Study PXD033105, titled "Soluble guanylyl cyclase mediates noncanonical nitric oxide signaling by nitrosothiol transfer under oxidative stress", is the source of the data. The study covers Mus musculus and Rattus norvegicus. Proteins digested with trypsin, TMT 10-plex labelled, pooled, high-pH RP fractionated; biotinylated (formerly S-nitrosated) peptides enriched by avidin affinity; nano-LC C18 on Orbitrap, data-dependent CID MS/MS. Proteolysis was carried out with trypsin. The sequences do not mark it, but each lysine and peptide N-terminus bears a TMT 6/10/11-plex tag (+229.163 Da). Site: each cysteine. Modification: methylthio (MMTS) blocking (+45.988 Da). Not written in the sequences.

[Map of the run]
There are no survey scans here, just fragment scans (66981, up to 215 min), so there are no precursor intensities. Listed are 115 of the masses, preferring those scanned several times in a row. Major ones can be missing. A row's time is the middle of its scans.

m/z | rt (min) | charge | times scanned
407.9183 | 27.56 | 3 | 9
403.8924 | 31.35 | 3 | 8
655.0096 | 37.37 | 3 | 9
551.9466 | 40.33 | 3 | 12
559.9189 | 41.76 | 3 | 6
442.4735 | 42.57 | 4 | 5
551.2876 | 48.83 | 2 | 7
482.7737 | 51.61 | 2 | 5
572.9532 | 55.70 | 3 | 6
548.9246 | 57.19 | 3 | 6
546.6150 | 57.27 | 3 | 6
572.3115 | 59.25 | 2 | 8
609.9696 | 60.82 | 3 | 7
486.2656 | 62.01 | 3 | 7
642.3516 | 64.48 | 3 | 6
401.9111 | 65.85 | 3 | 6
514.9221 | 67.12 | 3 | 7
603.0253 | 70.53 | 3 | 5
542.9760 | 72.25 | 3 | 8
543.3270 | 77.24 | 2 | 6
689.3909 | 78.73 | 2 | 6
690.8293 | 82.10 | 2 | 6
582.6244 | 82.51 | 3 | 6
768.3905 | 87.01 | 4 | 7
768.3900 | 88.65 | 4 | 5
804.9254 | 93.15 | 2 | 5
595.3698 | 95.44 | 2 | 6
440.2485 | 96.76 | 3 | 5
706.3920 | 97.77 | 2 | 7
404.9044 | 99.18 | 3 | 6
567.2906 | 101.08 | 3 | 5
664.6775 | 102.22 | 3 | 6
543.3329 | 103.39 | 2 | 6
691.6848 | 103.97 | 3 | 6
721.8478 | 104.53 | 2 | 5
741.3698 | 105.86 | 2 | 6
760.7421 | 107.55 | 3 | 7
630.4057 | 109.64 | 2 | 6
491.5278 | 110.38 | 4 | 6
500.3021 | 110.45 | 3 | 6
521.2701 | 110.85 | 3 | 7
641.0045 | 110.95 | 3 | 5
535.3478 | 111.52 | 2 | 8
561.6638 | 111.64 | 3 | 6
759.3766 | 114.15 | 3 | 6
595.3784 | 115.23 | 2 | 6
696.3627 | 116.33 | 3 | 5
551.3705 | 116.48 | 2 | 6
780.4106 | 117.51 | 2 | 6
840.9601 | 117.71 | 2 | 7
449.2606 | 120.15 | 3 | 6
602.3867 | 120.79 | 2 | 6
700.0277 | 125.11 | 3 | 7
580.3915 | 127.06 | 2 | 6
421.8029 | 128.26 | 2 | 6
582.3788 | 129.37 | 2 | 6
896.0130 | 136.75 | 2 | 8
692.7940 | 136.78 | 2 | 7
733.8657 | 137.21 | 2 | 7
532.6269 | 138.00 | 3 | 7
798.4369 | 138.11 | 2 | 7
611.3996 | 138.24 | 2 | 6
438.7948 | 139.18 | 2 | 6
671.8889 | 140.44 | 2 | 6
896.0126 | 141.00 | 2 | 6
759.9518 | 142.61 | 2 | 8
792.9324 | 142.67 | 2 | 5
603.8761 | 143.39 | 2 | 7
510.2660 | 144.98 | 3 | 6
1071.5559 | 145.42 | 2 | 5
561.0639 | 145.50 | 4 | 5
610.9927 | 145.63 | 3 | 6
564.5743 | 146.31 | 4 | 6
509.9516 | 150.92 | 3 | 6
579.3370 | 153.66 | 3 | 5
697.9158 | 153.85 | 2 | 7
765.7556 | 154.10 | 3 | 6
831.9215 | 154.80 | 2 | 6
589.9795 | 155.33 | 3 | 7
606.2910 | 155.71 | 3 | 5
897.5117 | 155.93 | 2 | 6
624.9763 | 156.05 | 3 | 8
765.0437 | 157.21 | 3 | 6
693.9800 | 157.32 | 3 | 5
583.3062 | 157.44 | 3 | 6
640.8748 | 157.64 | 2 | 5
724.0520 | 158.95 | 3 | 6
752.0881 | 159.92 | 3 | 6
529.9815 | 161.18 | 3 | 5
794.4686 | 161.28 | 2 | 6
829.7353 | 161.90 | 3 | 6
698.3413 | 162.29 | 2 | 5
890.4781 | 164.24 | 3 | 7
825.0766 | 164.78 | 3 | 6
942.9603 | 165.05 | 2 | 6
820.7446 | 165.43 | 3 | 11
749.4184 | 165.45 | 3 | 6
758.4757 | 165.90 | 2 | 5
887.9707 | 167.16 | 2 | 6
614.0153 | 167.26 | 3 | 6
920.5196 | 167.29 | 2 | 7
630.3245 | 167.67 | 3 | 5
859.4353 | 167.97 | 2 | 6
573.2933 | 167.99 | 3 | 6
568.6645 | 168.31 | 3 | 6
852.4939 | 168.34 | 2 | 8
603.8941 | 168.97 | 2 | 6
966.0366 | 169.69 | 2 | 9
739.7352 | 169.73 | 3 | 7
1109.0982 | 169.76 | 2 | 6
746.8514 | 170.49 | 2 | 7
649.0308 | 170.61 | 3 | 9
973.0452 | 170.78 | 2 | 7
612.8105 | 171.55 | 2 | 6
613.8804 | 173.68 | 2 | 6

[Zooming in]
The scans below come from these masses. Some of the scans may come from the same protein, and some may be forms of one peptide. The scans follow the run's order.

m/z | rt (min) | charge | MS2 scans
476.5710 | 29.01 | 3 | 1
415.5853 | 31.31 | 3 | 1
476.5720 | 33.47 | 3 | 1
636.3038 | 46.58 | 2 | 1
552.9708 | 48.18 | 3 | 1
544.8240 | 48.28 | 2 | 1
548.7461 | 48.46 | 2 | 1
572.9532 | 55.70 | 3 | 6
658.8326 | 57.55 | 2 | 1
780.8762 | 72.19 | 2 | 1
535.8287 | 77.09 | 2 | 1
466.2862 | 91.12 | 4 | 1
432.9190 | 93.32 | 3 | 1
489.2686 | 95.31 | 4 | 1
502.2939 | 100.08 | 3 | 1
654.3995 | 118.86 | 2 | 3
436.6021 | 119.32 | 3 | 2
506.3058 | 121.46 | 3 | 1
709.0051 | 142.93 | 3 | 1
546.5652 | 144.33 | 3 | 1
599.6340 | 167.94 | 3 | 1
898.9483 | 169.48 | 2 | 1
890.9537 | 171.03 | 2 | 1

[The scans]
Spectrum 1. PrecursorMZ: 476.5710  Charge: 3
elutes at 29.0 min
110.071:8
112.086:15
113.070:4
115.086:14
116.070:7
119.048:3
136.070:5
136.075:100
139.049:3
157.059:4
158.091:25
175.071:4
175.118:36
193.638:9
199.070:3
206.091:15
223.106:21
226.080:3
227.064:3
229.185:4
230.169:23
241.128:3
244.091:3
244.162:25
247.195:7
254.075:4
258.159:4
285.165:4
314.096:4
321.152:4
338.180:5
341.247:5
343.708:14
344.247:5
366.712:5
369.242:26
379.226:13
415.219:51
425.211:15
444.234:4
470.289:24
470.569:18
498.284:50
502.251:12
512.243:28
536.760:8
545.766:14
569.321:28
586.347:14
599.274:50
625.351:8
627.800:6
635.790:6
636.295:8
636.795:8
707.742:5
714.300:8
Candidate peptides:
1. REAQDSSSYR (secure)
Explained peaks:
110.071:8 [n/a]
112.086:15 [Imm-R-NH3]
113.070:4 [n/a]
115.086:14 [n/a]
116.070:7 [n/a]
119.048:3 [n/a]
136.070:5 [n/a]
136.075:100 [Imm-Y]
139.049:3 [n/a]
157.059:4 [internal-SS-H2O]
158.091:25 [y1-NH3]
175.071:4 [internal-SS]
175.118:36 [y1]
193.638:9 [b1++]
199.070:3 [n/a]
206.091:15 [n/a]
223.106:21 [n/a]
226.080:3 [n/a]
227.064:3 [n/a]
229.185:4 [n/a]
230.169:23 [intact tag]
241.128:3 [n/a]
244.091:3 [internal-QD]
244.162:25 [n/a]
247.195:7 [n/a]
254.075:4 [n/a]
258.159:4 [b2++]
285.165:4 [b3-NH3++]
314.096:4 [n/a]
321.152:4 [y2-NH3]
338.180:5 [y2]
341.247:5 [n/a]
343.708:14 [n/a]
344.247:5 [n/a]
366.712:5 [n/a]
369.242:26 [n/a]
379.226:13 [n/a]
415.219:51 [b5++]
425.211:15 [y3]
444.234:4 [n/a]
470.289:24 [n/a]
470.569:18 [p-H2O+++]
498.284:50 [b2-NH3]
502.251:12 [b7++]
512.243:28 [y4]
536.760:8 [b8-H2O++]
545.766:14 [b8++]
569.321:28 [b3-NH3]
586.347:14 [b3]
599.274:50 [y5]
625.351:8 [n/a]
627.800:6 [n/a]
635.790:6 [n/a]
636.295:8 [n/a]
636.795:8 [n/a]
707.742:5 [n/a]
714.300:8 [y6]

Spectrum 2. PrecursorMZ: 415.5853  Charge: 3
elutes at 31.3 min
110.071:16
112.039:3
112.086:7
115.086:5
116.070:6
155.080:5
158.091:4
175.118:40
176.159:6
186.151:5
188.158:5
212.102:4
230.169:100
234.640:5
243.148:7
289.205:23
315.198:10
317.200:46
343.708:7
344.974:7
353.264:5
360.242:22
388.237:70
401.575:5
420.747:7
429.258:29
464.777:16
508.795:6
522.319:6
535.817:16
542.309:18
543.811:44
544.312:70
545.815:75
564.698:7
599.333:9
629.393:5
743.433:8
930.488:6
Candidate peptides:
1. SAPGGGGKR (secure)
Explained peaks:
110.071:16 [n/a]
112.039:3 [n/a]
112.086:7 [Imm-R-NH3]
115.086:5 [n/a]
116.070:6 [n/a]
155.080:5 [internal-PG]
158.091:4 [y1-NH3]
175.118:40 [y1]
176.159:6 [n/a]
186.151:5 [n/a]
188.158:5 [n/a]
212.102:4 [internal-PGG]
230.169:100 [intact tag]
234.640:5 [n/a]
243.148:7 [n/a]
289.205:23 [a1]
315.198:10 [y4-NH3++]
317.200:46 [b1]
343.708:7 [y5-NH3++]
344.974:7 [n/a]
353.264:5 [n/a]
360.242:22 [a2]
388.237:70 [b2]
401.575:5 [n/a]
420.747:7 [y7-NH3++]
429.258:29 [y7++]
464.777:16 [y8++]
508.795:6 [n/a]
522.319:6 [n/a]
535.817:16 [b8++]
542.309:18 [b4]
543.811:44 [n/a]
544.312:70 [n/a]
545.815:75 [n/a]
564.698:7 [n/a]
599.333:9 [b5]
629.393:5 [y4-NH3]
743.433:8 [y6-NH3]
930.488:6 [n/a]

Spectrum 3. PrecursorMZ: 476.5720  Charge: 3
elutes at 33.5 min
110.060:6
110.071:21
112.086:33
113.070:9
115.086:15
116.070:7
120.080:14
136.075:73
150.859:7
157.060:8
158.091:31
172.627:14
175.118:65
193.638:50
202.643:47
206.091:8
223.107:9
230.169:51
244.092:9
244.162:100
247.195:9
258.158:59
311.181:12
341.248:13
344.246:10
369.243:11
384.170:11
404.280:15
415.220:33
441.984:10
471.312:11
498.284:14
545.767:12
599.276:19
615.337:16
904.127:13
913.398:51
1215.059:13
The same precursor as scan 1, but 4 min later. Recurring here: scan 1's b1++, b2++, b5++, b8++, y1 and y5.
Candidate peptides:
1. REAQDSSSYR (secure)
Explained peaks:
110.060:6 [n/a]
110.071:21 [n/a]
112.086:33 [Imm-R-NH3]
113.070:9 [n/a]
115.086:15 [n/a]
116.070:7 [n/a]
120.080:14 [n/a]
136.075:73 [Imm-Y]
150.859:7 [n/a]
157.060:8 [n/a]
158.091:31 [y1-NH3]
172.627:14 [n/a]
175.118:65 [y1]
193.638:50 [b1++]
202.643:47 [n/a]
206.091:8 [n/a]
223.107:9 [n/a]
230.169:51 [intact tag]
244.092:9 [internal-QD]
244.162:100 [n/a]
247.195:9 [n/a]
258.158:59 [b2++]
311.181:12 [n/a]
341.248:13 [n/a]
344.246:10 [n/a]
369.243:11 [n/a]
384.170:11 [n/a]
404.280:15 [n/a]
415.220:33 [b5++]
441.984:10 [n/a]
471.312:11 [n/a]
498.284:14 [b2-NH3]
545.767:12 [b8++]
599.276:19 [y5]
615.337:16 [n/a]
904.127:13 [n/a]
913.398:51 [y8]
1215.059:13 [n/a]

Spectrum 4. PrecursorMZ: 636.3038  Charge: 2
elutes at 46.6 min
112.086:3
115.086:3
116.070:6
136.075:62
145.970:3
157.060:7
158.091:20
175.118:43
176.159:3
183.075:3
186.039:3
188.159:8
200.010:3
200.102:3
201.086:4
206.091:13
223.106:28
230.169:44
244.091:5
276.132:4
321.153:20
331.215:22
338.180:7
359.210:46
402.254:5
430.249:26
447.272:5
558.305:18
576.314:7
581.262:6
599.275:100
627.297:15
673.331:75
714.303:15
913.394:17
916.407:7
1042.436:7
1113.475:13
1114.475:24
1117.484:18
Compared with scan 1, the neutral mass is about 156.10 Da lighter. Recurring here: that scan's y1, y2, y5 and y6. Moved by the same mass: scan 1's b3 to 430.249 (b2 here).
Candidate peptides:
1. EAQDSSSYR (secure)
Explained peaks:
112.086:3 [Imm-R-NH3]
115.086:3 [n/a]
116.070:6 [n/a]
136.075:62 [Imm-Y]
145.970:3 [n/a]
157.060:7 [n/a]
158.091:20 [y1-NH3]
175.118:43 [y1]
176.159:3 [n/a]
183.075:3 [n/a]
186.039:3 [n/a]
188.159:8 [n/a]
200.010:3 [n/a]
200.102:3 [internal-AQ]
201.086:4 [n/a]
206.091:13 [n/a]
223.106:28 [n/a]
230.169:44 [intact tag]
244.091:5 [internal-QD]
276.132:4 [n/a]
321.153:20 [y2-NH3]
331.215:22 [a1]
338.180:7 [y2]
359.210:46 [b1]
402.254:5 [a2]
430.249:26 [b2]
447.272:5 [n/a]
558.305:18 [b3]
576.314:7 [n/a]
581.262:6 [y5-H2O]
599.275:100 [y5]
627.297:15 [p-H2O++]
673.331:75 [b4]
714.303:15 [y6]
913.394:17 [y8]
916.407:7 [b7-H2O]
1042.436:7 [n/a]
1113.475:13 [n/a]
1114.475:24 [n/a]
1117.484:18 [n/a]

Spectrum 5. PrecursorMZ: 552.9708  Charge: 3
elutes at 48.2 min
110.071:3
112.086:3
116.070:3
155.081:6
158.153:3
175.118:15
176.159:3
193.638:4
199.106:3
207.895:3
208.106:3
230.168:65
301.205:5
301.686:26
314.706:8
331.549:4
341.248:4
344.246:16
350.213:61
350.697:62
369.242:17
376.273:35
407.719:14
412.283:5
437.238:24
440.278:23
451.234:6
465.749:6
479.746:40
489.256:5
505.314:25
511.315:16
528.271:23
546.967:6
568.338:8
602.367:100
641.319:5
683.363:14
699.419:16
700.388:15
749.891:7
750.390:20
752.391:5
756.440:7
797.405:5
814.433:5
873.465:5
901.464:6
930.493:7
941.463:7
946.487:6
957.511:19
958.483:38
Candidate peptides:
1. RAAGDGGSGPPEK (secure)
Explained peaks:
110.071:3 [n/a]
112.086:3 [Imm-R-NH3]
116.070:3 [n/a]
155.081:6 [internal-GP]
158.153:3 [n/a]
175.118:15 [n/a]
176.159:3 [n/a]
193.638:4 [b1++]
199.106:3 [n/a]
207.895:3 [n/a]
208.106:3 [n/a]
230.168:65 [intact tag]
301.205:5 [n/a]
301.686:26 [y3++]
314.706:8 [n/a]
331.549:4 [n/a]
341.248:4 [n/a]
344.246:16 [n/a]
350.213:61 [y4++]
350.697:62 [b5++]
369.242:17 [n/a]
376.273:35 [y1]
407.719:14 [b7++]
412.283:5 [n/a]
437.238:24 [n/a]
440.278:23 [b2-NH3]
451.234:6 [b8++]
465.749:6 [n/a]
479.746:40 [b9++]
489.256:5 [n/a]
505.314:25 [y2]
511.315:16 [b3-NH3]
528.271:23 [b10++]
546.967:6 [p-H2O+++]
568.338:8 [b4-NH3]
602.367:100 [y3]
641.319:5 [b12++]
683.363:14 [b5-NH3]
699.419:16 [y4]
700.388:15 [b5]
749.891:7 [n/a]
750.390:20 [n/a]
752.391:5 [n/a]
756.440:7 [y5]
797.405:5 [b7-NH3]
814.433:5 [b7]
873.465:5 [a8]
901.464:6 [b8]
930.493:7 [a9]
941.463:7 [b9-NH3]
946.487:6 [n/a]
957.511:19 [y8]
958.483:38 [b9]

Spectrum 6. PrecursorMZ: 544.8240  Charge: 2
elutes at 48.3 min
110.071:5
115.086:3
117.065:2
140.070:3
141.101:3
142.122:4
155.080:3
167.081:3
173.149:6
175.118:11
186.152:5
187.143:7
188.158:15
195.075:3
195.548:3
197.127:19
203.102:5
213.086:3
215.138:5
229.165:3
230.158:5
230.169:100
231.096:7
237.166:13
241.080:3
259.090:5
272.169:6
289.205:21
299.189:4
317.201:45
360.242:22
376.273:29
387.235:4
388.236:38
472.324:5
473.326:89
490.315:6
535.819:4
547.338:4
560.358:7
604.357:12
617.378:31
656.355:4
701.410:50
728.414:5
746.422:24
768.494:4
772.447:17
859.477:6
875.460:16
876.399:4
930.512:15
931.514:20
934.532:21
Candidate peptides:
1. SAPGGGGK (secure)
Explained peaks:
110.071:5 [n/a]
115.086:3 [n/a]
117.065:2 [n/a]
140.070:3 [n/a]
141.101:3 [n/a]
142.122:4 [n/a]
155.080:3 [n/a]
167.081:3 [n/a]
173.149:6 [n/a]
175.118:11 [n/a]
186.152:5 [n/a]
187.143:7 [n/a]
188.158:15 [n/a]
195.075:3 [n/a]
195.548:3 [n/a]
197.127:19 [n/a]
203.102:5 [n/a]
213.086:3 [n/a]
215.138:5 [n/a]
229.165:3 [n/a]
230.158:5 [n/a]
230.169:100 [intact tag]
231.096:7 [n/a]
237.166:13 [n/a]
241.080:3 [n/a]
259.090:5 [n/a]
272.169:6 [n/a]
289.205:21 [a1]
299.189:4 [n/a]
317.201:45 [b1]
360.242:22 [a2]
376.273:29 [y1]
387.235:4 [n/a]
388.236:38 [b2]
472.324:5 [n/a]
473.326:89 [n/a]
490.315:6 [y3]
535.819:4 [p-H2O++]
547.338:4 [y4]
560.358:7 [n/a]
604.357:12 [y5]
617.378:31 [n/a]
656.355:4 [b6]
701.410:50 [y6]
728.414:5 [n/a]
746.422:24 [n/a]
768.494:4 [n/a]
772.447:17 [y7]
859.477:6 [n/a]
875.460:16 [n/a]
876.399:4 [n/a]
930.512:15 [n/a]
931.514:20 [n/a]
934.532:21 [n/a]

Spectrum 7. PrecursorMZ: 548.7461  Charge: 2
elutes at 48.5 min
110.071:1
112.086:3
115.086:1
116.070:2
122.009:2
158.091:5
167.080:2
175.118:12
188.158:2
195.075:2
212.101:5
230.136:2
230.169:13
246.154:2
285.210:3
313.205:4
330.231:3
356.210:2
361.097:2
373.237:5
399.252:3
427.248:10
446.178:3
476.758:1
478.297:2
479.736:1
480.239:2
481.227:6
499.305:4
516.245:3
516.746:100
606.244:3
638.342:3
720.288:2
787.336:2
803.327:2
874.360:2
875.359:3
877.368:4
Candidate peptides:
1. M[Oxidation]NPNCAR (probable)
Explained peaks:
110.071:1 [n/a]
112.086:3 [Imm-R-NH3]
115.086:1 [n/a]
116.070:2 [n/a]
122.009:2 [n/a]
158.091:5 [y1-NH3]
167.080:2 [n/a]
175.118:12 [y1]
188.158:2 [n/a]
195.075:2 [n/a]
212.101:5 [n/a]
230.136:2 [n/a]
230.169:13 [intact tag]
246.154:2 [y2]
285.210:3 [n/a]
313.205:4 [n/a]
330.231:3 [n/a]
356.210:2 [n/a]
361.097:2 [n/a]
373.237:5 [n/a]
399.252:3 [n/a]
427.248:10 [b2-CH4SO]
446.178:3 [n/a]
476.758:1 [n/a]
478.297:2 [n/a]
479.736:1 [n/a]
480.239:2 [n/a]
481.227:6 [n/a]
499.305:4 [n/a]
516.245:3 [n/a]
516.746:100 [p-CH4SO++]
606.244:3 [y5]
638.342:3 [b4-CH4SO]
720.288:2 [y6]
787.336:2 [n/a]
803.327:2 [n/a]
874.360:2 [n/a]
875.359:3 [n/a]
877.368:4 [n/a]

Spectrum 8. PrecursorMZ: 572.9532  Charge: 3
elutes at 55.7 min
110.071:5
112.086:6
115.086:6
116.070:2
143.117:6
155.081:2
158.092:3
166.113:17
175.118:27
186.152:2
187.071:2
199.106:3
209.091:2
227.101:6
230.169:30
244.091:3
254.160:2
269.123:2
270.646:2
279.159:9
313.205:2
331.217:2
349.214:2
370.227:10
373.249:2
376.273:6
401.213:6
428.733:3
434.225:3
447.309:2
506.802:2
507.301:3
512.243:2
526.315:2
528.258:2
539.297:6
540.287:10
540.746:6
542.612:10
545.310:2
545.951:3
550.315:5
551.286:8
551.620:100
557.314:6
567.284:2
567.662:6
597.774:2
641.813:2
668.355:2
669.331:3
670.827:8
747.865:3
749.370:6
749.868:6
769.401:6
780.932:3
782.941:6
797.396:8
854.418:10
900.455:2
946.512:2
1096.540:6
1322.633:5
Candidate peptides:
1. M[Oxidation]GPSGGEGIEPERR (probable)
Explained peaks:
110.071:5 [n/a]
112.086:6 [Imm-R-NH3]
115.086:6 [n/a]
116.070:2 [n/a]
143.117:6 [n/a]
155.081:2 [n/a]
158.092:3 [y1-NH3]
166.113:17 [y2++]
175.118:27 [y1]
186.152:2 [n/a]
187.071:2 [n/a]
199.106:3 [n/a]
209.091:2 [n/a]
227.101:6 [n/a]
230.169:30 [intact tag]
244.091:3 [internal-GGE]
254.160:2 [n/a]
269.123:2 [n/a]
270.646:2 [y4-NH3++]
279.159:9 [y4++]
313.205:2 [y2-H2O]
331.217:2 [y2]
349.214:2 [n/a]
370.227:10 [b2-CH4SO]
373.249:2 [n/a]
376.273:6 [n/a]
401.213:6 [n/a]
428.733:3 [y7++]
434.225:3 [b2]
447.309:2 [n/a]
506.802:2 [n/a]
507.301:3 [n/a]
512.243:2 [internal-EPER]
526.315:2 [n/a]
528.258:2 [n/a]
539.297:6 [y4-H2O]
540.287:10 [y4-NH3]
540.746:6 [n/a]
542.612:10 [n/a]
545.310:2 [n/a]
545.951:3 [n/a]
550.315:5 [n/a]
551.286:8 [n/a]
551.620:100 [p-CH4SO+++]
557.314:6 [y4]
567.284:2 [n/a]
567.662:6 [n/a]
597.774:2 [n/a]
641.813:2 [n/a]
668.355:2 [b6-CH4SO]
669.331:3 [y5-NH3]
670.827:8 [y13++]
747.865:3 [n/a]
749.370:6 [n/a]
749.868:6 [n/a]
769.401:6 [n/a]
780.932:3 [n/a]
782.941:6 [n/a]
797.396:8 [b7-CH4SO]
854.418:10 [b8-CH4SO]
900.455:2 [n/a]
946.512:2 [n/a]
1096.540:6 [b10-CH4SO]
1322.633:5 [y13-H2O]

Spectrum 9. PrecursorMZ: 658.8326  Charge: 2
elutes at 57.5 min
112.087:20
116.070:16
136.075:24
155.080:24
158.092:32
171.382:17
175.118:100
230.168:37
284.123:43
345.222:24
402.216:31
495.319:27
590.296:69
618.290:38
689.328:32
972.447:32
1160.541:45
Candidate peptides:
1. GDSEAPGEVAR (secure)
Explained peaks:
112.087:20 [Imm-R-NH3]
116.070:16 [n/a]
136.075:24 [n/a]
155.080:24 [internal-PG]
158.092:32 [y1-NH3]
171.382:17 [n/a]
175.118:100 [y1]
230.168:37 [intact tag]
284.123:43 [internal-PGE]
345.222:24 [y3]
402.216:31 [b2]
495.319:27 [n/a]
590.296:69 [a4]
618.290:38 [b4]
689.328:32 [b5]
972.447:32 [b8]
1160.541:45 [n/a]

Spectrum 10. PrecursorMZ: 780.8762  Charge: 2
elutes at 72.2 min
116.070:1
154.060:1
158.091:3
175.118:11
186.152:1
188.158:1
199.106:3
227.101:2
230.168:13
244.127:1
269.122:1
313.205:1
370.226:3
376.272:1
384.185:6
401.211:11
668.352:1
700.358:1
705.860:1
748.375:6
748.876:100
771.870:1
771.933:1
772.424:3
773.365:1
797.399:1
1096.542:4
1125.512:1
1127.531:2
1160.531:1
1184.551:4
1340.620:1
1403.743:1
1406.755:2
Candidate peptides:
1. M[Oxidation]GPSGGEGIEPER (probable)
Explained peaks:
116.070:1 [n/a]
154.060:1 [n/a]
158.091:3 [y1-NH3]
175.118:11 [y1]
186.152:1 [n/a]
188.158:1 [n/a]
199.106:3 [n/a]
227.101:2 [n/a]
230.168:13 [intact tag]
244.127:1 [n/a]
269.122:1 [n/a]
313.205:1 [n/a]
370.226:3 [b2-CH4SO]
376.272:1 [n/a]
384.185:6 [y3-NH3]
401.211:11 [y3]
668.352:1 [b6-CH4SO]
700.358:1 [y6]
705.860:1 [n/a]
748.375:6 [n/a]
748.876:100 [p-CH4SO++]
771.870:1 [p-H2O++]
771.933:1 [n/a]
772.424:3 [n/a]
773.365:1 [n/a]
797.399:1 [b7-CH4SO]
1096.542:4 [b10-CH4SO]
1125.512:1 [n/a]
1127.531:2 [y11]
1160.531:1 [b10]
1184.551:4 [y12]
1340.620:1 [n/a]
1403.743:1 [n/a]
1406.755:2 [n/a]

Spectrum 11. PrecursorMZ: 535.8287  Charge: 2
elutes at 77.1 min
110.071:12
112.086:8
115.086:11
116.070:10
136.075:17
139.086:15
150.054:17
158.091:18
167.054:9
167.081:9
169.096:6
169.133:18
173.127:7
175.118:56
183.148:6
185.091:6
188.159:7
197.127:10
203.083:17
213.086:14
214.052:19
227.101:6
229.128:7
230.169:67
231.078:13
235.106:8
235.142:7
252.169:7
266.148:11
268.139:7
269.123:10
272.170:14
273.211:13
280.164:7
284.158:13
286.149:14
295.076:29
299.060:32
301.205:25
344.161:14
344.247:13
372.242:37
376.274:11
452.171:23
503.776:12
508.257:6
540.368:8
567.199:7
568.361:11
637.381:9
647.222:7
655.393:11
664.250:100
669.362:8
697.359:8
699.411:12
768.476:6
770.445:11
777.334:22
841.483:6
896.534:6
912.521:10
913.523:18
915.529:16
Candidate peptides:
1. AAPVSIQR (probable)
Explained peaks:
110.071:12 [n/a]
112.086:8 [Imm-R-NH3]
115.086:11 [n/a]
116.070:10 [n/a]
136.075:17 [n/a]
139.086:15 [n/a]
150.054:17 [n/a]
158.091:18 [y1-NH3]
167.054:9 [n/a]
167.081:9 [n/a]
169.096:6 [n/a]
169.133:18 [n/a]
173.127:7 [n/a]
175.118:56 [y1]
183.148:6 [n/a]
185.091:6 [n/a]
188.159:7 [n/a]
197.127:10 [n/a]
203.083:17 [n/a]
213.086:14 [n/a]
214.052:19 [n/a]
227.101:6 [n/a]
229.128:7 [n/a]
230.169:67 [intact tag]
231.078:13 [n/a]
235.106:8 [n/a]
235.142:7 [n/a]
252.169:7 [n/a]
266.148:11 [internal-PVS-H2O]
268.139:7 [n/a]
269.123:10 [n/a]
272.170:14 [n/a]
273.211:13 [a1]
280.164:7 [n/a]
284.158:13 [internal-PVS]
286.149:14 [y2-NH3]
295.076:29 [n/a]
299.060:32 [n/a]
301.205:25 [b1]
344.161:14 [n/a]
344.247:13 [a2]
372.242:37 [b2]
376.274:11 [n/a]
452.171:23 [n/a]
503.776:12 [n/a]
508.257:6 [n/a]
540.368:8 [a4]
567.199:7 [n/a]
568.361:11 [b4]
637.381:9 [b5-H2O]
647.222:7 [n/a]
655.393:11 [b5]
664.250:100 [n/a]
669.362:8 [n/a]
697.359:8 [n/a]
699.411:12 [y6]
768.476:6 [b6]
770.445:11 [y7]
777.334:22 [n/a]
841.483:6 [n/a]
896.534:6 [b7]
912.521:10 [n/a]
913.523:18 [n/a]
915.529:16 [n/a]

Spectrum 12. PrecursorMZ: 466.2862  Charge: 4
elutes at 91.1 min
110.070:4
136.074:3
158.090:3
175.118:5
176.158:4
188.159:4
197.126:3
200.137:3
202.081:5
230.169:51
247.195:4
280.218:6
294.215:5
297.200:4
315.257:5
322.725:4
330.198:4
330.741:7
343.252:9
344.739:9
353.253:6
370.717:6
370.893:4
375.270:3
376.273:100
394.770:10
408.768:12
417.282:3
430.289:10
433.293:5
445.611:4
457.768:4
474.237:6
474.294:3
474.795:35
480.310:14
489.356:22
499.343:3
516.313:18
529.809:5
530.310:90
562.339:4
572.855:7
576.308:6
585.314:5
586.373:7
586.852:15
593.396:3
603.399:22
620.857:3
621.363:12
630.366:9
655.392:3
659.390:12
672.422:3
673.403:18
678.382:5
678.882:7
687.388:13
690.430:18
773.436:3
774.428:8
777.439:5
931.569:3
Candidate peptides:
1. KTQDQISNIK (secure)
Explained peaks:
110.070:4 [n/a]
136.074:3 [n/a]
158.090:3 [n/a]
175.118:5 [n/a]
176.158:4 [n/a]
188.159:4 [n/a]
197.126:3 [n/a]
200.137:3 [n/a]
202.081:5 [internal-SN]
230.169:51 [intact tag]
247.195:4 [n/a]
280.218:6 [n/a]
294.215:5 [b1++]
297.200:4 [n/a]
315.257:5 [n/a]
322.725:4 [n/a]
330.198:4 [n/a]
330.741:7 [n/a]
343.252:9 [n/a]
344.739:9 [b2++]
353.253:6 [n/a]
370.717:6 [n/a]
370.893:4 [n/a]
375.270:3 [n/a]
376.273:100 [y1]
394.770:10 [n/a]
408.768:12 [b3++]
417.282:3 [n/a]
430.289:10 [n/a]
433.293:5 [n/a]
445.611:4 [n/a]
457.768:4 [b4-NH3++]
474.237:6 [n/a]
474.294:3 [n/a]
474.795:35 [n/a]
480.310:14 [n/a]
489.356:22 [y2]
499.343:3 [n/a]
516.313:18 [n/a]
529.809:5 [n/a]
530.310:90 [b5++]
562.339:4 [n/a]
572.855:7 [n/a]
576.308:6 [n/a]
585.314:5 [n/a]
586.373:7 [y3-NH3]
586.852:15 [b6++]
593.396:3 [n/a]
603.399:22 [y3]
620.857:3 [n/a]
621.363:12 [b7-H2O++]
630.366:9 [b7++]
655.392:3 [n/a]
659.390:12 [n/a]
672.422:3 [y4-H2O]
673.403:18 [y4-NH3]
678.382:5 [b8-H2O++]
678.882:7 [b8-NH3++]
687.388:13 [b8++]
690.430:18 [y4]
773.436:3 [n/a]
774.428:8 [n/a]
777.439:5 [n/a]
931.569:3 [p++]

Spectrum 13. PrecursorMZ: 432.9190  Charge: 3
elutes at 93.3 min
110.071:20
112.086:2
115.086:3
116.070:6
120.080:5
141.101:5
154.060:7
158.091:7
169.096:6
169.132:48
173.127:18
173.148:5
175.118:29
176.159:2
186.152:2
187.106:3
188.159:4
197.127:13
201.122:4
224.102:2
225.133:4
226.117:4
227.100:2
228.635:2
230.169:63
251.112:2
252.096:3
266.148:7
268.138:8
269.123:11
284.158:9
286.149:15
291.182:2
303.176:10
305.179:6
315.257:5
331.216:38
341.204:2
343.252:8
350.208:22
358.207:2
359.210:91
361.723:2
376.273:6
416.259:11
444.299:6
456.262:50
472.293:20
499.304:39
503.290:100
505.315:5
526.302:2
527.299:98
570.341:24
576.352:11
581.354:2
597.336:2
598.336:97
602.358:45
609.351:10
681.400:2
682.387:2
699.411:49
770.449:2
Relative to scan 11, the neutral mass is about 226.09 Da heavier. Shared peaks include scan 11's y1, y6 and y7. Shifted by that mass: scan 11's b1 to 527.299 (b3 here), b2 to 598.336 (b4 here).
Candidate peptides:
1. EPAAPVSIQR (secure)
Explained peaks:
110.071:20 [n/a]
112.086:2 [Imm-R-NH3]
115.086:3 [n/a]
116.070:6 [n/a]
120.080:5 [n/a]
141.101:5 [internal-PA-CO]
154.060:7 [n/a]
158.091:7 [y1-NH3]
169.096:6 [internal-PA]
169.132:48 [internal-PV-CO]
173.127:18 [internal-SI-CO]
173.148:5 [n/a]
175.118:29 [y1]
176.159:2 [n/a]
186.152:2 [n/a]
187.106:3 [internal-VS]
188.159:4 [n/a]
197.127:13 [internal-PV]
201.122:4 [internal-SI]
224.102:2 [n/a]
225.133:4 [n/a]
226.117:4 [n/a]
227.100:2 [n/a]
228.635:2 [n/a]
230.169:63 [intact tag]
251.112:2 [n/a]
252.096:3 [n/a]
266.148:7 [internal-PVS-H2O]
268.138:8 [n/a]
269.123:11 [n/a]
284.158:9 [internal-PVS]
286.149:15 [y2-NH3]
291.182:2 [n/a]
303.176:10 [y2]
305.179:6 [n/a]
315.257:5 [n/a]
331.216:38 [a1]
341.204:2 [y6-H2O++]
343.252:8 [n/a]
350.208:22 [y6++]
358.207:2 [n/a]
359.210:91 [b1]
361.723:2 [n/a]
376.273:6 [n/a]
416.259:11 [y3]
444.299:6 [n/a]
456.262:50 [b2]
472.293:20 [n/a]
499.304:39 [a3]
503.290:100 [y4]
505.315:5 [n/a]
526.302:2 [n/a]
527.299:98 [b3]
570.341:24 [a4]
576.352:11 [n/a]
581.354:2 [n/a]
597.336:2 [n/a]
598.336:97 [b4]
602.358:45 [y5]
609.351:10 [n/a]
681.400:2 [y6-H2O]
682.387:2 [y6-NH3]
699.411:49 [y6]
770.449:2 [y7]

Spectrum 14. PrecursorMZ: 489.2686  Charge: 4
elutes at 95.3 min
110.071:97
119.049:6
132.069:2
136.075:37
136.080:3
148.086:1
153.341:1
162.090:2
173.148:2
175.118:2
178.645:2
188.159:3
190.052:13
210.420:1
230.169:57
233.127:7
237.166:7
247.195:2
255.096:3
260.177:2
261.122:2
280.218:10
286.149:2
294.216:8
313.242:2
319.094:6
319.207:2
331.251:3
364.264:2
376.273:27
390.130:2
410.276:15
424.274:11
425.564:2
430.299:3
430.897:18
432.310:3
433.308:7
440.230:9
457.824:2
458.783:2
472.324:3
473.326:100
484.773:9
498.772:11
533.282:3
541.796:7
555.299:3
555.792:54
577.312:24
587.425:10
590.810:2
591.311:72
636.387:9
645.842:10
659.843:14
Candidate peptides:
1. KPYCNAHYPK (secure)
Explained peaks:
110.071:97 [Imm-H]
119.049:6 [n/a]
132.069:2 [n/a]
136.075:37 [Imm-Y]
136.080:3 [n/a]
148.086:1 [n/a]
153.341:1 [n/a]
162.090:2 [n/a]
173.148:2 [n/a]
175.118:2 [n/a]
178.645:2 [n/a]
188.159:3 [n/a]
190.052:13 [n/a]
210.420:1 [n/a]
230.169:57 [intact tag]
233.127:7 [internal-PY-CO]
237.166:7 [y2++]
247.195:2 [n/a]
255.096:3 [n/a]
260.177:2 [n/a]
261.122:2 [internal-PY]
280.218:10 [n/a]
286.149:2 [n/a]
294.216:8 [b1++]
313.242:2 [n/a]
319.094:6 [n/a]
319.207:2 [n/a]
331.251:3 [n/a]
364.264:2 [n/a]
376.273:27 [y1]
390.130:2 [n/a]
410.276:15 [n/a]
424.274:11 [b3++]
425.564:2 [n/a]
430.299:3 [n/a]
430.897:18 [n/a]
432.310:3 [n/a]
433.308:7 [n/a]
440.230:9 [b7+++]
457.824:2 [n/a]
458.783:2 [n/a]
472.324:3 [n/a]
473.326:100 [y2]
484.773:9 [n/a]
498.772:11 [b4++]
533.282:3 [n/a]
541.796:7 [n/a]
555.299:3 [n/a]
555.792:54 [b5++]
577.312:24 [n/a]
587.425:10 [b1]
590.810:2 [n/a]
591.311:72 [b6++]
636.387:9 [y3]
645.842:10 [n/a]
659.843:14 [b7++]

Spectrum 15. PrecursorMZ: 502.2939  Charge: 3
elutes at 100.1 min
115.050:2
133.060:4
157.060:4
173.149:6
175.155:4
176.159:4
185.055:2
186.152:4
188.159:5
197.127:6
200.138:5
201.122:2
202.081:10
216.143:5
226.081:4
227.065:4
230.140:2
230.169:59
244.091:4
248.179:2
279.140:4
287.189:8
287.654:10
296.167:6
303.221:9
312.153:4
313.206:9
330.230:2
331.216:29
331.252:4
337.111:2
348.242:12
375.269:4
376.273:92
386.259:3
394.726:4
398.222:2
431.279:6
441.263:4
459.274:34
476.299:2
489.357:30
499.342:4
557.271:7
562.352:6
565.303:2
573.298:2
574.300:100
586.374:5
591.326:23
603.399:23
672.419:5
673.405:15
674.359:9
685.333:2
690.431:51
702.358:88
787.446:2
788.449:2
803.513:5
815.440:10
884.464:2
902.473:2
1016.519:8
Compared with scan 12, the neutral mass is about 357.26 Da lighter. Recurring here: scan 12's y1, y2, y3 and y4.
Candidate peptides:
1. TQDQISNIK (secure)
Explained peaks:
115.050:2 [n/a]
133.060:4 [n/a]
157.060:4 [n/a]
173.149:6 [n/a]
175.155:4 [n/a]
176.159:4 [n/a]
185.055:2 [n/a]
186.152:4 [n/a]
188.159:5 [n/a]
197.127:6 [n/a]
200.138:5 [n/a]
201.122:2 [internal-IS]
202.081:10 [internal-SN]
216.143:5 [n/a]
226.081:4 [n/a]
227.065:4 [n/a]
230.140:2 [n/a]
230.169:59 [intact tag]
244.091:4 [internal-QD]
248.179:2 [n/a]
279.140:4 [n/a]
287.189:8 [n/a]
287.654:10 [n/a]
296.167:6 [n/a]
303.221:9 [a1]
312.153:4 [n/a]
313.206:9 [n/a]
330.230:2 [n/a]
331.216:29 [b1]
331.252:4 [n/a]
337.111:2 [n/a]
348.242:12 [n/a]
375.269:4 [n/a]
376.273:92 [y1]
386.259:3 [n/a]
394.726:4 [n/a]
398.222:2 [n/a]
431.279:6 [a2]
441.263:4 [b2-H2O]
459.274:34 [b2]
476.299:2 [n/a]
489.357:30 [y2]
499.342:4 [n/a]
557.271:7 [b3-NH3]
562.352:6 [n/a]
565.303:2 [n/a]
573.298:2 [n/a]
574.300:100 [b3]
586.374:5 [y3-NH3]
591.326:23 [n/a]
603.399:23 [y3]
672.419:5 [y4-H2O]
673.405:15 [y4-NH3]
674.359:9 [a4]
685.333:2 [b4-NH3]
690.431:51 [y4]
702.358:88 [b4]
787.446:2 [a5]
788.449:2 [n/a]
803.513:5 [y5]
815.440:10 [b5]
884.464:2 [b6-H2O]
902.473:2 [b6]
1016.519:8 [b7]

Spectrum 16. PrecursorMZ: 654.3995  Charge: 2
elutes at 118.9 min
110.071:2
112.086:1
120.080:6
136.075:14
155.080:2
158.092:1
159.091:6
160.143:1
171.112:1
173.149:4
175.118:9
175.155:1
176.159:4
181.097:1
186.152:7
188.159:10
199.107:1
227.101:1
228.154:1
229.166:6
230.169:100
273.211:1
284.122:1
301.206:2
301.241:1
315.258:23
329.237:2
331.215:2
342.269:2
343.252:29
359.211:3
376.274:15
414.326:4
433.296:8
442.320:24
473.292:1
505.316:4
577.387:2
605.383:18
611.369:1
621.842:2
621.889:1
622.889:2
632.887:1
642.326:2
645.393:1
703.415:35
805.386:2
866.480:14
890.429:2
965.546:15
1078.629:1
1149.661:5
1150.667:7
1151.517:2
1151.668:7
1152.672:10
Candidate peptides:
1. IVYPTEK (secure)
Explained peaks:
110.071:2 [n/a]
112.086:1 [n/a]
120.080:6 [n/a]
136.075:14 [Imm-Y]
155.080:2 [n/a]
158.092:1 [n/a]
159.091:6 [n/a]
160.143:1 [n/a]
171.112:1 [internal-PT-CO]
173.149:4 [n/a]
175.118:9 [n/a]
175.155:1 [n/a]
176.159:4 [n/a]
181.097:1 [internal-PT-H2O]
186.152:7 [n/a]
188.159:10 [n/a]
199.107:1 [internal-PT]
227.101:1 [n/a]
228.154:1 [n/a]
229.166:6 [n/a]
230.169:100 [intact tag]
273.211:1 [n/a]
284.122:1 [n/a]
301.206:2 [n/a]
301.241:1 [n/a]
315.258:23 [a1]
329.237:2 [n/a]
331.215:2 [n/a]
342.269:2 [n/a]
343.252:29 [b1]
359.211:3 [n/a]
376.274:15 [y1]
414.326:4 [a2]
433.296:8 [n/a]
442.320:24 [b2]
473.292:1 [n/a]
505.316:4 [y2]
577.387:2 [a3]
605.383:18 [b3]
611.369:1 [n/a]
621.842:2 [n/a]
621.889:1 [n/a]
622.889:2 [n/a]
632.887:1 [n/a]
642.326:2 [n/a]
645.393:1 [p-H2O++]
703.415:35 [y4]
805.386:2 [n/a]
866.480:14 [y5]
890.429:2 [n/a]
965.546:15 [y6]
1078.629:1 [n/a]
1149.661:5 [n/a]
1150.667:7 [n/a]
1151.517:2 [n/a]
1151.668:7 [n/a]
1152.672:10 [n/a]

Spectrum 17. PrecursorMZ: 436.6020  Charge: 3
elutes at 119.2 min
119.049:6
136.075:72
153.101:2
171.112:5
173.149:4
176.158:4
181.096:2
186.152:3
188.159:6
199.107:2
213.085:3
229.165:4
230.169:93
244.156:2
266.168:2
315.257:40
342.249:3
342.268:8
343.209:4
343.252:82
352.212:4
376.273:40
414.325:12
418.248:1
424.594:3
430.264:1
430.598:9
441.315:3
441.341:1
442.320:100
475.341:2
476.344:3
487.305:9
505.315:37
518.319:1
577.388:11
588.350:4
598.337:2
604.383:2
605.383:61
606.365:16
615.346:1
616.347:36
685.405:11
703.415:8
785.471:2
Same neutral mass as scan 16, at another charge and at about the same time. The peaks in common include scan 16's b1, b2, b3, y1, y2 and y4.
Candidate peptides:
1. IVYPTEK (secure)
Explained peaks:
119.049:6 [n/a]
136.075:72 [Imm-Y]
153.101:2 [n/a]
171.112:5 [internal-PT-CO]
173.149:4 [n/a]
176.158:4 [n/a]
181.096:2 [internal-PT-H2O]
186.152:3 [n/a]
188.159:6 [n/a]
199.107:2 [internal-PT]
213.085:3 [n/a]
229.165:4 [n/a]
230.169:93 [intact tag]
244.156:2 [y2-H2O++]
266.168:2 [n/a]
315.257:40 [a1]
342.249:3 [n/a]
342.268:8 [n/a]
343.209:4 [y4-H2O++]
343.252:82 [b1]
352.212:4 [y4++]
376.273:40 [y1]
414.325:12 [a2]
418.248:1 [n/a]
424.594:3 [n/a]
430.264:1 [n/a]
430.598:9 [p-H2O+++]
441.315:3 [n/a]
441.341:1 [n/a]
442.320:100 [b2]
475.341:2 [n/a]
476.344:3 [n/a]
487.305:9 [y2-H2O]
505.315:37 [y2]
518.319:1 [n/a]
577.388:11 [a3]
588.350:4 [y3-H2O]
598.337:2 [n/a]
604.383:2 [n/a]
605.383:61 [b3]
606.365:16 [y3]
615.346:1 [n/a]
616.347:36 [n/a]
685.405:11 [y4-H2O]
703.415:8 [y4]
785.471:2 [b5-H2O]

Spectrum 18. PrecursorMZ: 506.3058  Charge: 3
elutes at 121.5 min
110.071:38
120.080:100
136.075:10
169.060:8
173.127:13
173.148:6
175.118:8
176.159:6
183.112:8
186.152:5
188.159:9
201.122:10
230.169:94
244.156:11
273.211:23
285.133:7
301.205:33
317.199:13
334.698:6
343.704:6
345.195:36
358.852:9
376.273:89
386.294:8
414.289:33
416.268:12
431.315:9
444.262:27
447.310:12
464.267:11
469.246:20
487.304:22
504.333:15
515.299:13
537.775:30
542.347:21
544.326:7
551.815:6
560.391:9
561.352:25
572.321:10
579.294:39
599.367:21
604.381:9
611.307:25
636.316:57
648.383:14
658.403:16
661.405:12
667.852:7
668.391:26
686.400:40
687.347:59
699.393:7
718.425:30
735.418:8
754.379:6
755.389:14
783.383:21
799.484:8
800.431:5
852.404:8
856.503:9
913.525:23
Candidate peptides:
1. ALQGSLGGVEK (secure)
Explained peaks:
110.071:38 [n/a]
120.080:100 [n/a]
136.075:10 [n/a]
169.060:8 [n/a]
173.127:13 [n/a]
173.148:6 [n/a]
175.118:8 [n/a]
176.159:6 [n/a]
183.112:8 [n/a]
186.152:5 [n/a]
188.159:9 [n/a]
201.122:10 [n/a]
230.169:94 [intact tag]
244.156:11 [y2-H2O++]
273.211:23 [a1]
285.133:7 [n/a]
301.205:33 [b1]
317.199:13 [n/a]
334.698:6 [n/a]
343.704:6 [n/a]
345.195:36 [n/a]
358.852:9 [n/a]
376.273:89 [y1]
386.294:8 [a2]
414.289:33 [b2]
416.268:12 [n/a]
431.315:9 [n/a]
444.262:27 [n/a]
447.310:12 [n/a]
464.267:11 [n/a]
469.246:20 [n/a]
487.304:22 [y2-H2O]
504.333:15 [n/a]
515.299:13 [n/a]
537.775:30 [n/a]
542.347:21 [b3]
544.326:7 [n/a]
551.815:6 [n/a]
560.391:9 [n/a]
561.352:25 [n/a]
572.321:10 [n/a]
579.294:39 [n/a]
599.367:21 [b4]
604.381:9 [y3]
611.307:25 [n/a]
636.316:57 [n/a]
648.383:14 [n/a]
658.403:16 [a5]
661.405:12 [y4]
667.852:7 [n/a]
668.391:26 [b5-H2O]
686.400:40 [b5]
687.347:59 [n/a]
699.393:7 [n/a]
718.425:30 [y5]
735.418:8 [n/a]
754.379:6 [n/a]
755.389:14 [n/a]
783.383:21 [n/a]
799.484:8 [b6]
800.431:5 [n/a]
852.404:8 [n/a]
856.503:9 [b7]
913.525:23 [b8]
Probably mixed in: DVAGDIFHQQCKR (4+), giving y1 175.118, b2 444.262, b3 515.299, b4 572.321, b5 687.347, b6 800.431

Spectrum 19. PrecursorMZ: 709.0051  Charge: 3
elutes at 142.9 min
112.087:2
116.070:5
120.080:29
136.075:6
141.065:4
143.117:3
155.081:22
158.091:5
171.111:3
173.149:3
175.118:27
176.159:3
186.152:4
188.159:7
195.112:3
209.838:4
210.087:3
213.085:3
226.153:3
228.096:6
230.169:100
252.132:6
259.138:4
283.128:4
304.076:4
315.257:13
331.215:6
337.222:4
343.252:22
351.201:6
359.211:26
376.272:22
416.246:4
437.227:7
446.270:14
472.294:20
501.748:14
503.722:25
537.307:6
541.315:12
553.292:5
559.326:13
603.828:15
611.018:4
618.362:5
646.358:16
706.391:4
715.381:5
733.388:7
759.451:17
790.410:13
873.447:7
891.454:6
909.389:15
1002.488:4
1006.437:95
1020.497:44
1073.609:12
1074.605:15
Candidate peptides:
1. ELSSSGTEVPGCQEGLTR (secure)
Explained peaks:
112.087:2 [Imm-R-NH3]
116.070:5 [n/a]
120.080:29 [n/a]
136.075:6 [n/a]
141.065:4 [n/a]
143.117:3 [internal-GL-CO]
155.081:22 [internal-PG]
158.091:5 [y1-NH3]
171.111:3 [internal-GL]
173.149:3 [n/a]
175.118:27 [y1]
176.159:3 [n/a]
186.152:4 [n/a]
188.159:7 [n/a]
195.112:3 [n/a]
209.838:4 [n/a]
210.087:3 [n/a]
213.085:3 [n/a]
226.153:3 [n/a]
228.096:6 [n/a]
230.169:100 [intact tag]
252.132:6 [n/a]
259.138:4 [y2-NH3]
283.128:4 [n/a]
304.076:4 [internal-PGC]
315.257:13 [n/a]
331.215:6 [a1]
337.222:4 [n/a]
343.252:22 [n/a]
351.201:6 [n/a]
359.211:26 [b1]
376.272:22 [n/a]
416.246:4 [n/a]
437.227:7 [n/a]
446.270:14 [y4]
472.294:20 [b2]
501.748:14 [n/a]
503.722:25 [y9++]
537.307:6 [n/a]
541.315:12 [b3-H2O]
553.292:5 [n/a]
559.326:13 [b3]
603.828:15 [n/a]
611.018:4 [n/a]
618.362:5 [a4]
646.358:16 [b4]
706.391:4 [n/a]
715.381:5 [b5-H2O]
733.388:7 [b5]
759.451:17 [n/a]
790.410:13 [b6]
873.447:7 [b7-H2O]
891.454:6 [b7]
909.389:15 [y8]
1002.488:4 [b8-H2O]
1006.437:95 [y9]
1020.497:44 [b8]
1073.609:12 [n/a]
1074.605:15 [n/a]

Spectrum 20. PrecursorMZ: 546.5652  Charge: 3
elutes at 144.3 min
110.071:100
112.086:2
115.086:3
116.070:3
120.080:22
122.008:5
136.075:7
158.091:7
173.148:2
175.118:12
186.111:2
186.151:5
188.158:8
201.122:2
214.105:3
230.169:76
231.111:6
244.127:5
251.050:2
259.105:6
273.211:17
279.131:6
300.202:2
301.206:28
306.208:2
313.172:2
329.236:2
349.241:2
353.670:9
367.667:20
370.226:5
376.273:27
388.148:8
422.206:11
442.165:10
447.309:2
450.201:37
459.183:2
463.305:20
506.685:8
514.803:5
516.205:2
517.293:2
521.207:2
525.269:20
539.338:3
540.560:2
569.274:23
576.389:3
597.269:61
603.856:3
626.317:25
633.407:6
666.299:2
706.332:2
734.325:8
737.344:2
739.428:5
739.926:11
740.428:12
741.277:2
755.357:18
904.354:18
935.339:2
Candidate peptides:
1. ACFHCETCK (secure)
Explained peaks:
110.071:100 [Imm-H]
112.086:2 [n/a]
115.086:3 [n/a]
116.070:3 [n/a]
120.080:22 [Imm-F]
122.008:5 [n/a]
136.075:7 [n/a]
158.091:7 [n/a]
173.148:2 [n/a]
175.118:12 [n/a]
186.111:2 [n/a]
186.151:5 [n/a]
188.158:8 [n/a]
201.122:2 [n/a]
214.105:3 [n/a]
230.169:76 [intact tag]
231.111:6 [n/a]
244.127:5 [n/a]
251.050:2 [internal-TC]
259.105:6 [n/a]
273.211:17 [a1]
279.131:6 [n/a]
300.202:2 [n/a]
301.206:28 [b1]
306.208:2 [n/a]
313.172:2 [n/a]
329.236:2 [n/a]
349.241:2 [n/a]
353.670:9 [n/a]
367.667:20 [b4++]
370.226:5 [n/a]
376.273:27 [y1]
388.148:8 [n/a]
422.206:11 [a2]
442.165:10 [b5++]
447.309:2 [n/a]
450.201:37 [b2]
459.183:2 [n/a]
463.305:20 [n/a]
506.685:8 [b6++]
514.803:5 [n/a]
516.205:2 [n/a]
517.293:2 [n/a]
521.207:2 [y6++]
525.269:20 [y2]
539.338:3 [n/a]
540.560:2 [p-H2O+++]
569.274:23 [a3]
576.389:3 [n/a]
597.269:61 [b3]
603.856:3 [n/a]
626.317:25 [y3]
633.407:6 [n/a]
666.299:2 [n/a]
706.332:2 [a4]
734.325:8 [b4]
737.344:2 [y4-H2O]
739.428:5 [n/a]
739.926:11 [n/a]
740.428:12 [n/a]
741.277:2 [n/a]
755.357:18 [y4]
904.354:18 [y5]
935.339:2 [n/a]

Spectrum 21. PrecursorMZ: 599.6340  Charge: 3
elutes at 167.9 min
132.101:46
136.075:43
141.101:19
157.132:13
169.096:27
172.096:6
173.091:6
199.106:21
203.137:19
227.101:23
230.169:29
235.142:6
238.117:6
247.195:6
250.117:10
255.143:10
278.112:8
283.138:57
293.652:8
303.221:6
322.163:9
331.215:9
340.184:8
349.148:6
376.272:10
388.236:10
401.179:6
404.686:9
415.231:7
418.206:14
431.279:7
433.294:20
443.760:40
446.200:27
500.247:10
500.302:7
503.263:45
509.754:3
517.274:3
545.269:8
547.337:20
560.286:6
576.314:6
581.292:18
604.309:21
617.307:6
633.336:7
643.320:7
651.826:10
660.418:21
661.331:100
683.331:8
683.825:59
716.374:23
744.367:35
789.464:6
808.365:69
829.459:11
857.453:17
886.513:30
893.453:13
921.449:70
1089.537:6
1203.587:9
Candidate peptides:
1. TGDTGM[Oxidation]LPANYVEAI (secure)
Explained peaks:
132.101:46 [y1]
136.075:43 [Imm-Y]
141.101:19 [n/a]
157.132:13 [n/a]
169.096:27 [n/a]
172.096:6 [n/a]
173.091:6 [n/a]
199.106:21 [n/a]
203.137:19 [y2]
227.101:23 [n/a]
230.169:29 [intact tag]
235.142:6 [n/a]
238.117:6 [n/a]
247.195:6 [n/a]
250.117:10 [n/a]
255.143:10 [n/a]
278.112:8 [n/a]
283.138:57 [internal-PAN]
293.652:8 [n/a]
303.221:6 [a1]
322.163:9 [n/a]
331.215:9 [b1]
340.184:8 [n/a]
349.148:6 [internal-ANY]
376.272:10 [n/a]
388.236:10 [b2]
401.179:6 [n/a]
404.686:9 [n/a]
415.231:7 [n/a]
418.206:14 [n/a]
431.279:7 [n/a]
433.294:20 [n/a]
443.760:40 [n/a]
446.200:27 [internal-PANY]
500.247:10 [n/a]
500.302:7 [n/a]
503.263:45 [b3]
509.754:3 [n/a]
517.274:3 [n/a]
545.269:8 [internal-PANYV]
547.337:20 [n/a]
560.286:6 [n/a]
576.314:6 [a4]
581.292:18 [n/a]
604.309:21 [b4]
617.307:6 [n/a]
633.336:7 [a5]
643.320:7 [b5-H2O]
651.826:10 [n/a]
660.418:21 [n/a]
661.331:100 [b5]
683.331:8 [n/a]
683.825:59 [n/a]
716.374:23 [n/a]
744.367:35 [b6-CH4SO]
789.464:6 [n/a]
808.365:69 [b6]
829.459:11 [n/a]
857.453:17 [b7-CH4SO]
886.513:30 [n/a]
893.453:13 [a7]
921.449:70 [b7]
1089.537:6 [b9]
1203.587:9 [b10]

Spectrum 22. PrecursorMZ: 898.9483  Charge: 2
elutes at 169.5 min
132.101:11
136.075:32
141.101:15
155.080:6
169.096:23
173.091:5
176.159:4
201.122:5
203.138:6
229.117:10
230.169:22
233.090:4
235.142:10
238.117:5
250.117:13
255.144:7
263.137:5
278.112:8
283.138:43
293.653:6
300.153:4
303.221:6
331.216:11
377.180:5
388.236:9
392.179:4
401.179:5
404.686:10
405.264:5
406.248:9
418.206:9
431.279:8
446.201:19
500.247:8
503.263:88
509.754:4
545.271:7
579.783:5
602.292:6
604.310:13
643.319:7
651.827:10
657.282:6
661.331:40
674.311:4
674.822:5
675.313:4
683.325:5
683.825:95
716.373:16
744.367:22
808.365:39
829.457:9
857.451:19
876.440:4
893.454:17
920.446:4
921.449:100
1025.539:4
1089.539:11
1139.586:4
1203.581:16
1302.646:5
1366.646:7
The same neutral mass as scan 21, at another charge, but 2 min later. Shared peaks include scan 21's b4, b5, b6, b7, b9, b10, y1 and y2.
Candidate peptides:
1. TGDTGM[Oxidation]LPANYVEAI (secure)
Explained peaks:
132.101:11 [y1]
136.075:32 [Imm-Y]
141.101:15 [internal-PA-CO]
155.080:6 [n/a]
169.096:23 [internal-PA]
173.091:5 [n/a]
176.159:4 [n/a]
201.122:5 [internal-VE-CO]
203.138:6 [y2]
229.117:10 [internal-VE]
230.169:22 [intact tag]
233.090:4 [n/a]
235.142:10 [internal-YV-CO]
238.117:5 [n/a]
250.117:13 [internal-NY-CO]
255.144:7 [n/a]
263.137:5 [internal-YV]
278.112:8 [internal-NY]
283.138:43 [internal-PAN]
293.653:6 [n/a]
300.153:4 [internal-VEA]
303.221:6 [a1]
331.216:11 [b1]
377.180:5 [internal-NYV]
388.236:9 [b2]
392.179:4 [internal-YVE]
401.179:5 [n/a]
404.686:10 [n/a]
405.264:5 [n/a]
406.248:9 [n/a]
418.206:9 [n/a]
431.279:8 [n/a]
446.201:19 [internal-PANY]
500.247:8 [n/a]
503.263:88 [b3]
509.754:4 [n/a]
545.271:7 [internal-PANYV]
579.783:5 [n/a]
602.292:6 [n/a]
604.310:13 [b4]
643.319:7 [b5-H2O]
651.827:10 [n/a]
657.282:6 [n/a]
661.331:40 [b5]
674.311:4 [internal-PANYVE]
674.822:5 [n/a]
675.313:4 [n/a]
683.325:5 [n/a]
683.825:95 [n/a]
716.373:16 [n/a]
744.367:22 [b6-CH4SO]
808.365:39 [b6]
829.457:9 [n/a]
857.451:19 [b7-CH4SO]
876.440:4 [y8]
893.454:17 [a7]
920.446:4 [n/a]
921.449:100 [b7]
1025.539:4 [b9-CH4SO]
1089.539:11 [b9]
1139.586:4 [b10-CH4SO]
1203.581:16 [b10]
1302.646:5 [b11-CH4SO]
1366.646:7 [b11]

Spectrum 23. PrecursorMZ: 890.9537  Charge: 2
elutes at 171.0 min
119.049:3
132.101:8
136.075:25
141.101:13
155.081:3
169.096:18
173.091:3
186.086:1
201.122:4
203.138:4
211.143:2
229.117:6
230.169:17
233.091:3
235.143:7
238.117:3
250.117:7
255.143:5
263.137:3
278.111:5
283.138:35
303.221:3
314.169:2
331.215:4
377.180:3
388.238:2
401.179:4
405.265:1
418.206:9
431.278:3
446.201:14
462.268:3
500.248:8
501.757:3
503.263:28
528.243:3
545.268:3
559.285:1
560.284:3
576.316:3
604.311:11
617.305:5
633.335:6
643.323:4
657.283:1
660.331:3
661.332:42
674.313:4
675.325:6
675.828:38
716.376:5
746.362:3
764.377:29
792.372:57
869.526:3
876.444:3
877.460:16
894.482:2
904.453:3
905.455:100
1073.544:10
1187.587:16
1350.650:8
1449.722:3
Compared with scan 21, this peptide measures about 15.99 Da lighter. The peaks in common include that scan's b1, b2, b3, b4, b5, y1 and y2. Shifted by that mass: scan 21's b6 to 792.372, b7 to 905.455, b9 to 1073.544, b10 to 1187.587.
Candidate peptides:
1. TGDTGMLPANYVEAI (probable)
Explained peaks:
119.049:3 [n/a]
132.101:8 [y1]
136.075:25 [Imm-Y]
141.101:13 [internal-PA-CO]
155.081:3 [n/a]
169.096:18 [internal-PA]
173.091:3 [n/a]
186.086:1 [internal-AN]
201.122:4 [internal-VE-CO]
203.138:4 [y2]
211.143:2 [internal-LP]
229.117:6 [internal-VE]
230.169:17 [intact tag]
233.091:3 [n/a]
235.143:7 [internal-YV-CO]
238.117:3 [n/a]
250.117:7 [internal-NY-CO]
255.143:5 [n/a]
263.137:3 [internal-YV]
278.111:5 [internal-NY]
283.138:35 [internal-PAN]
303.221:3 [a1]
314.169:2 [y3-H2O]
331.215:4 [b1]
377.180:3 [internal-NYV]
388.238:2 [b2]
401.179:4 [n/a]
405.265:1 [n/a]
418.206:9 [n/a]
431.278:3 [n/a]
446.201:14 [internal-PANY]
462.268:3 [n/a]
500.248:8 [n/a]
501.757:3 [n/a]
503.263:28 [b3]
528.243:3 [n/a]
545.268:3 [internal-PANYV]
559.285:1 [n/a]
560.284:3 [n/a]
576.316:3 [a4]
604.311:11 [b4]
617.305:5 [n/a]
633.335:6 [a5]
643.323:4 [b5-H2O]
657.283:1 [n/a]
660.331:3 [n/a]
661.332:42 [b5]
674.313:4 [internal-PANYVE]
675.325:6 [n/a]
675.828:38 [n/a]
716.376:5 [n/a]
746.362:3 [n/a]
764.377:29 [a6]
792.372:57 [b6]
869.526:3 [n/a]
876.444:3 [y8]
877.460:16 [a7]
894.482:2 [n/a]
904.453:3 [n/a]
905.455:100 [b7]
1073.544:10 [b9]
1187.587:16 [b10]
1350.650:8 [b11]
1449.722:3 [b12]

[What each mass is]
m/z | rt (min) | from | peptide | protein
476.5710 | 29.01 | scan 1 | REAQDSSSYR | Lasp1
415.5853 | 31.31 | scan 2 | SAPGGGGKR | Lasp1
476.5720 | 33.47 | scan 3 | REAQDSSSYR | Lasp1
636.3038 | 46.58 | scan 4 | EAQDSSSYR | Lasp1
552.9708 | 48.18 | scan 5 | RAAGDGGSGPPEK | Rnf40
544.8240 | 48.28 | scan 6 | SAPGGGGK | Lasp1
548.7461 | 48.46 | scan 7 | M[Oxidation]NPNCAR | Lasp1
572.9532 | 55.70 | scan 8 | M[Oxidation]GPSGGEGIEPERR | Lasp1
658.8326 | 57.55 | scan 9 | GDSEAPGEVAR | Rnf40
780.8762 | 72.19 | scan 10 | M[Oxidation]GPSGGEGIEPER | Lasp1
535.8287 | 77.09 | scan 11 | AAPVSIQR | Lasp1 (or a close relative)
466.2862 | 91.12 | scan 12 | KTQDQISNIK | Lasp1
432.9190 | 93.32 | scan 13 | EPAAPVSIQR | Lasp1
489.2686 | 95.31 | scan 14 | KPYCNAHYPK | Lasp1 (or a close relative)
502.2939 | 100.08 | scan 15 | TQDQISNIK | Lasp1
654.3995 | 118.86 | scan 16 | IVYPTEK | Lasp1
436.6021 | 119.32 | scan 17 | IVYPTEK | Lasp1
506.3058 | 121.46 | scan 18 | ALQGSLGGVEK | Rnf40
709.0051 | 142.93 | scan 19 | ELSSSGTEVPGCQEGLTR | Rnf40
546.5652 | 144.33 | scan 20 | ACFHCETCK | Lasp1
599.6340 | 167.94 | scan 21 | TGDTGM[Oxidation]LPANYVEAI | Lasp1
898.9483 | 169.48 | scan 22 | TGDTGM[Oxidation]LPANYVEAI | Lasp1
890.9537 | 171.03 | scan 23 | TGDTGMLPANYVEAI | Lasp1

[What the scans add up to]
- Scans 1, 2, 3, 4, 6, 7, 8, 10, 11, 12, 13, 14, 15, 16, 17, 20, 21, 22 and 23: 15 peptides of LIM and SH3 domain protein 1 (Lasp1, Q99MZ8, Rattus norvegicus). These scans cover residues 1-7, 11-17, 28-36, 50-59, 112-121, 131-153, 190-208 and 249-263 of its 263 residues. 2 of the peptides could also come from a close relative.
- Scans 5, 9, 18 and 19: 4 peptides of E3 ubiquitin-protein ligase BRE1B (Rnf40, Q8CJB9, Rattus norvegicus). These scans cover residues 8-20, 117-134, 218-228 and 838-848 of its 1002 residues.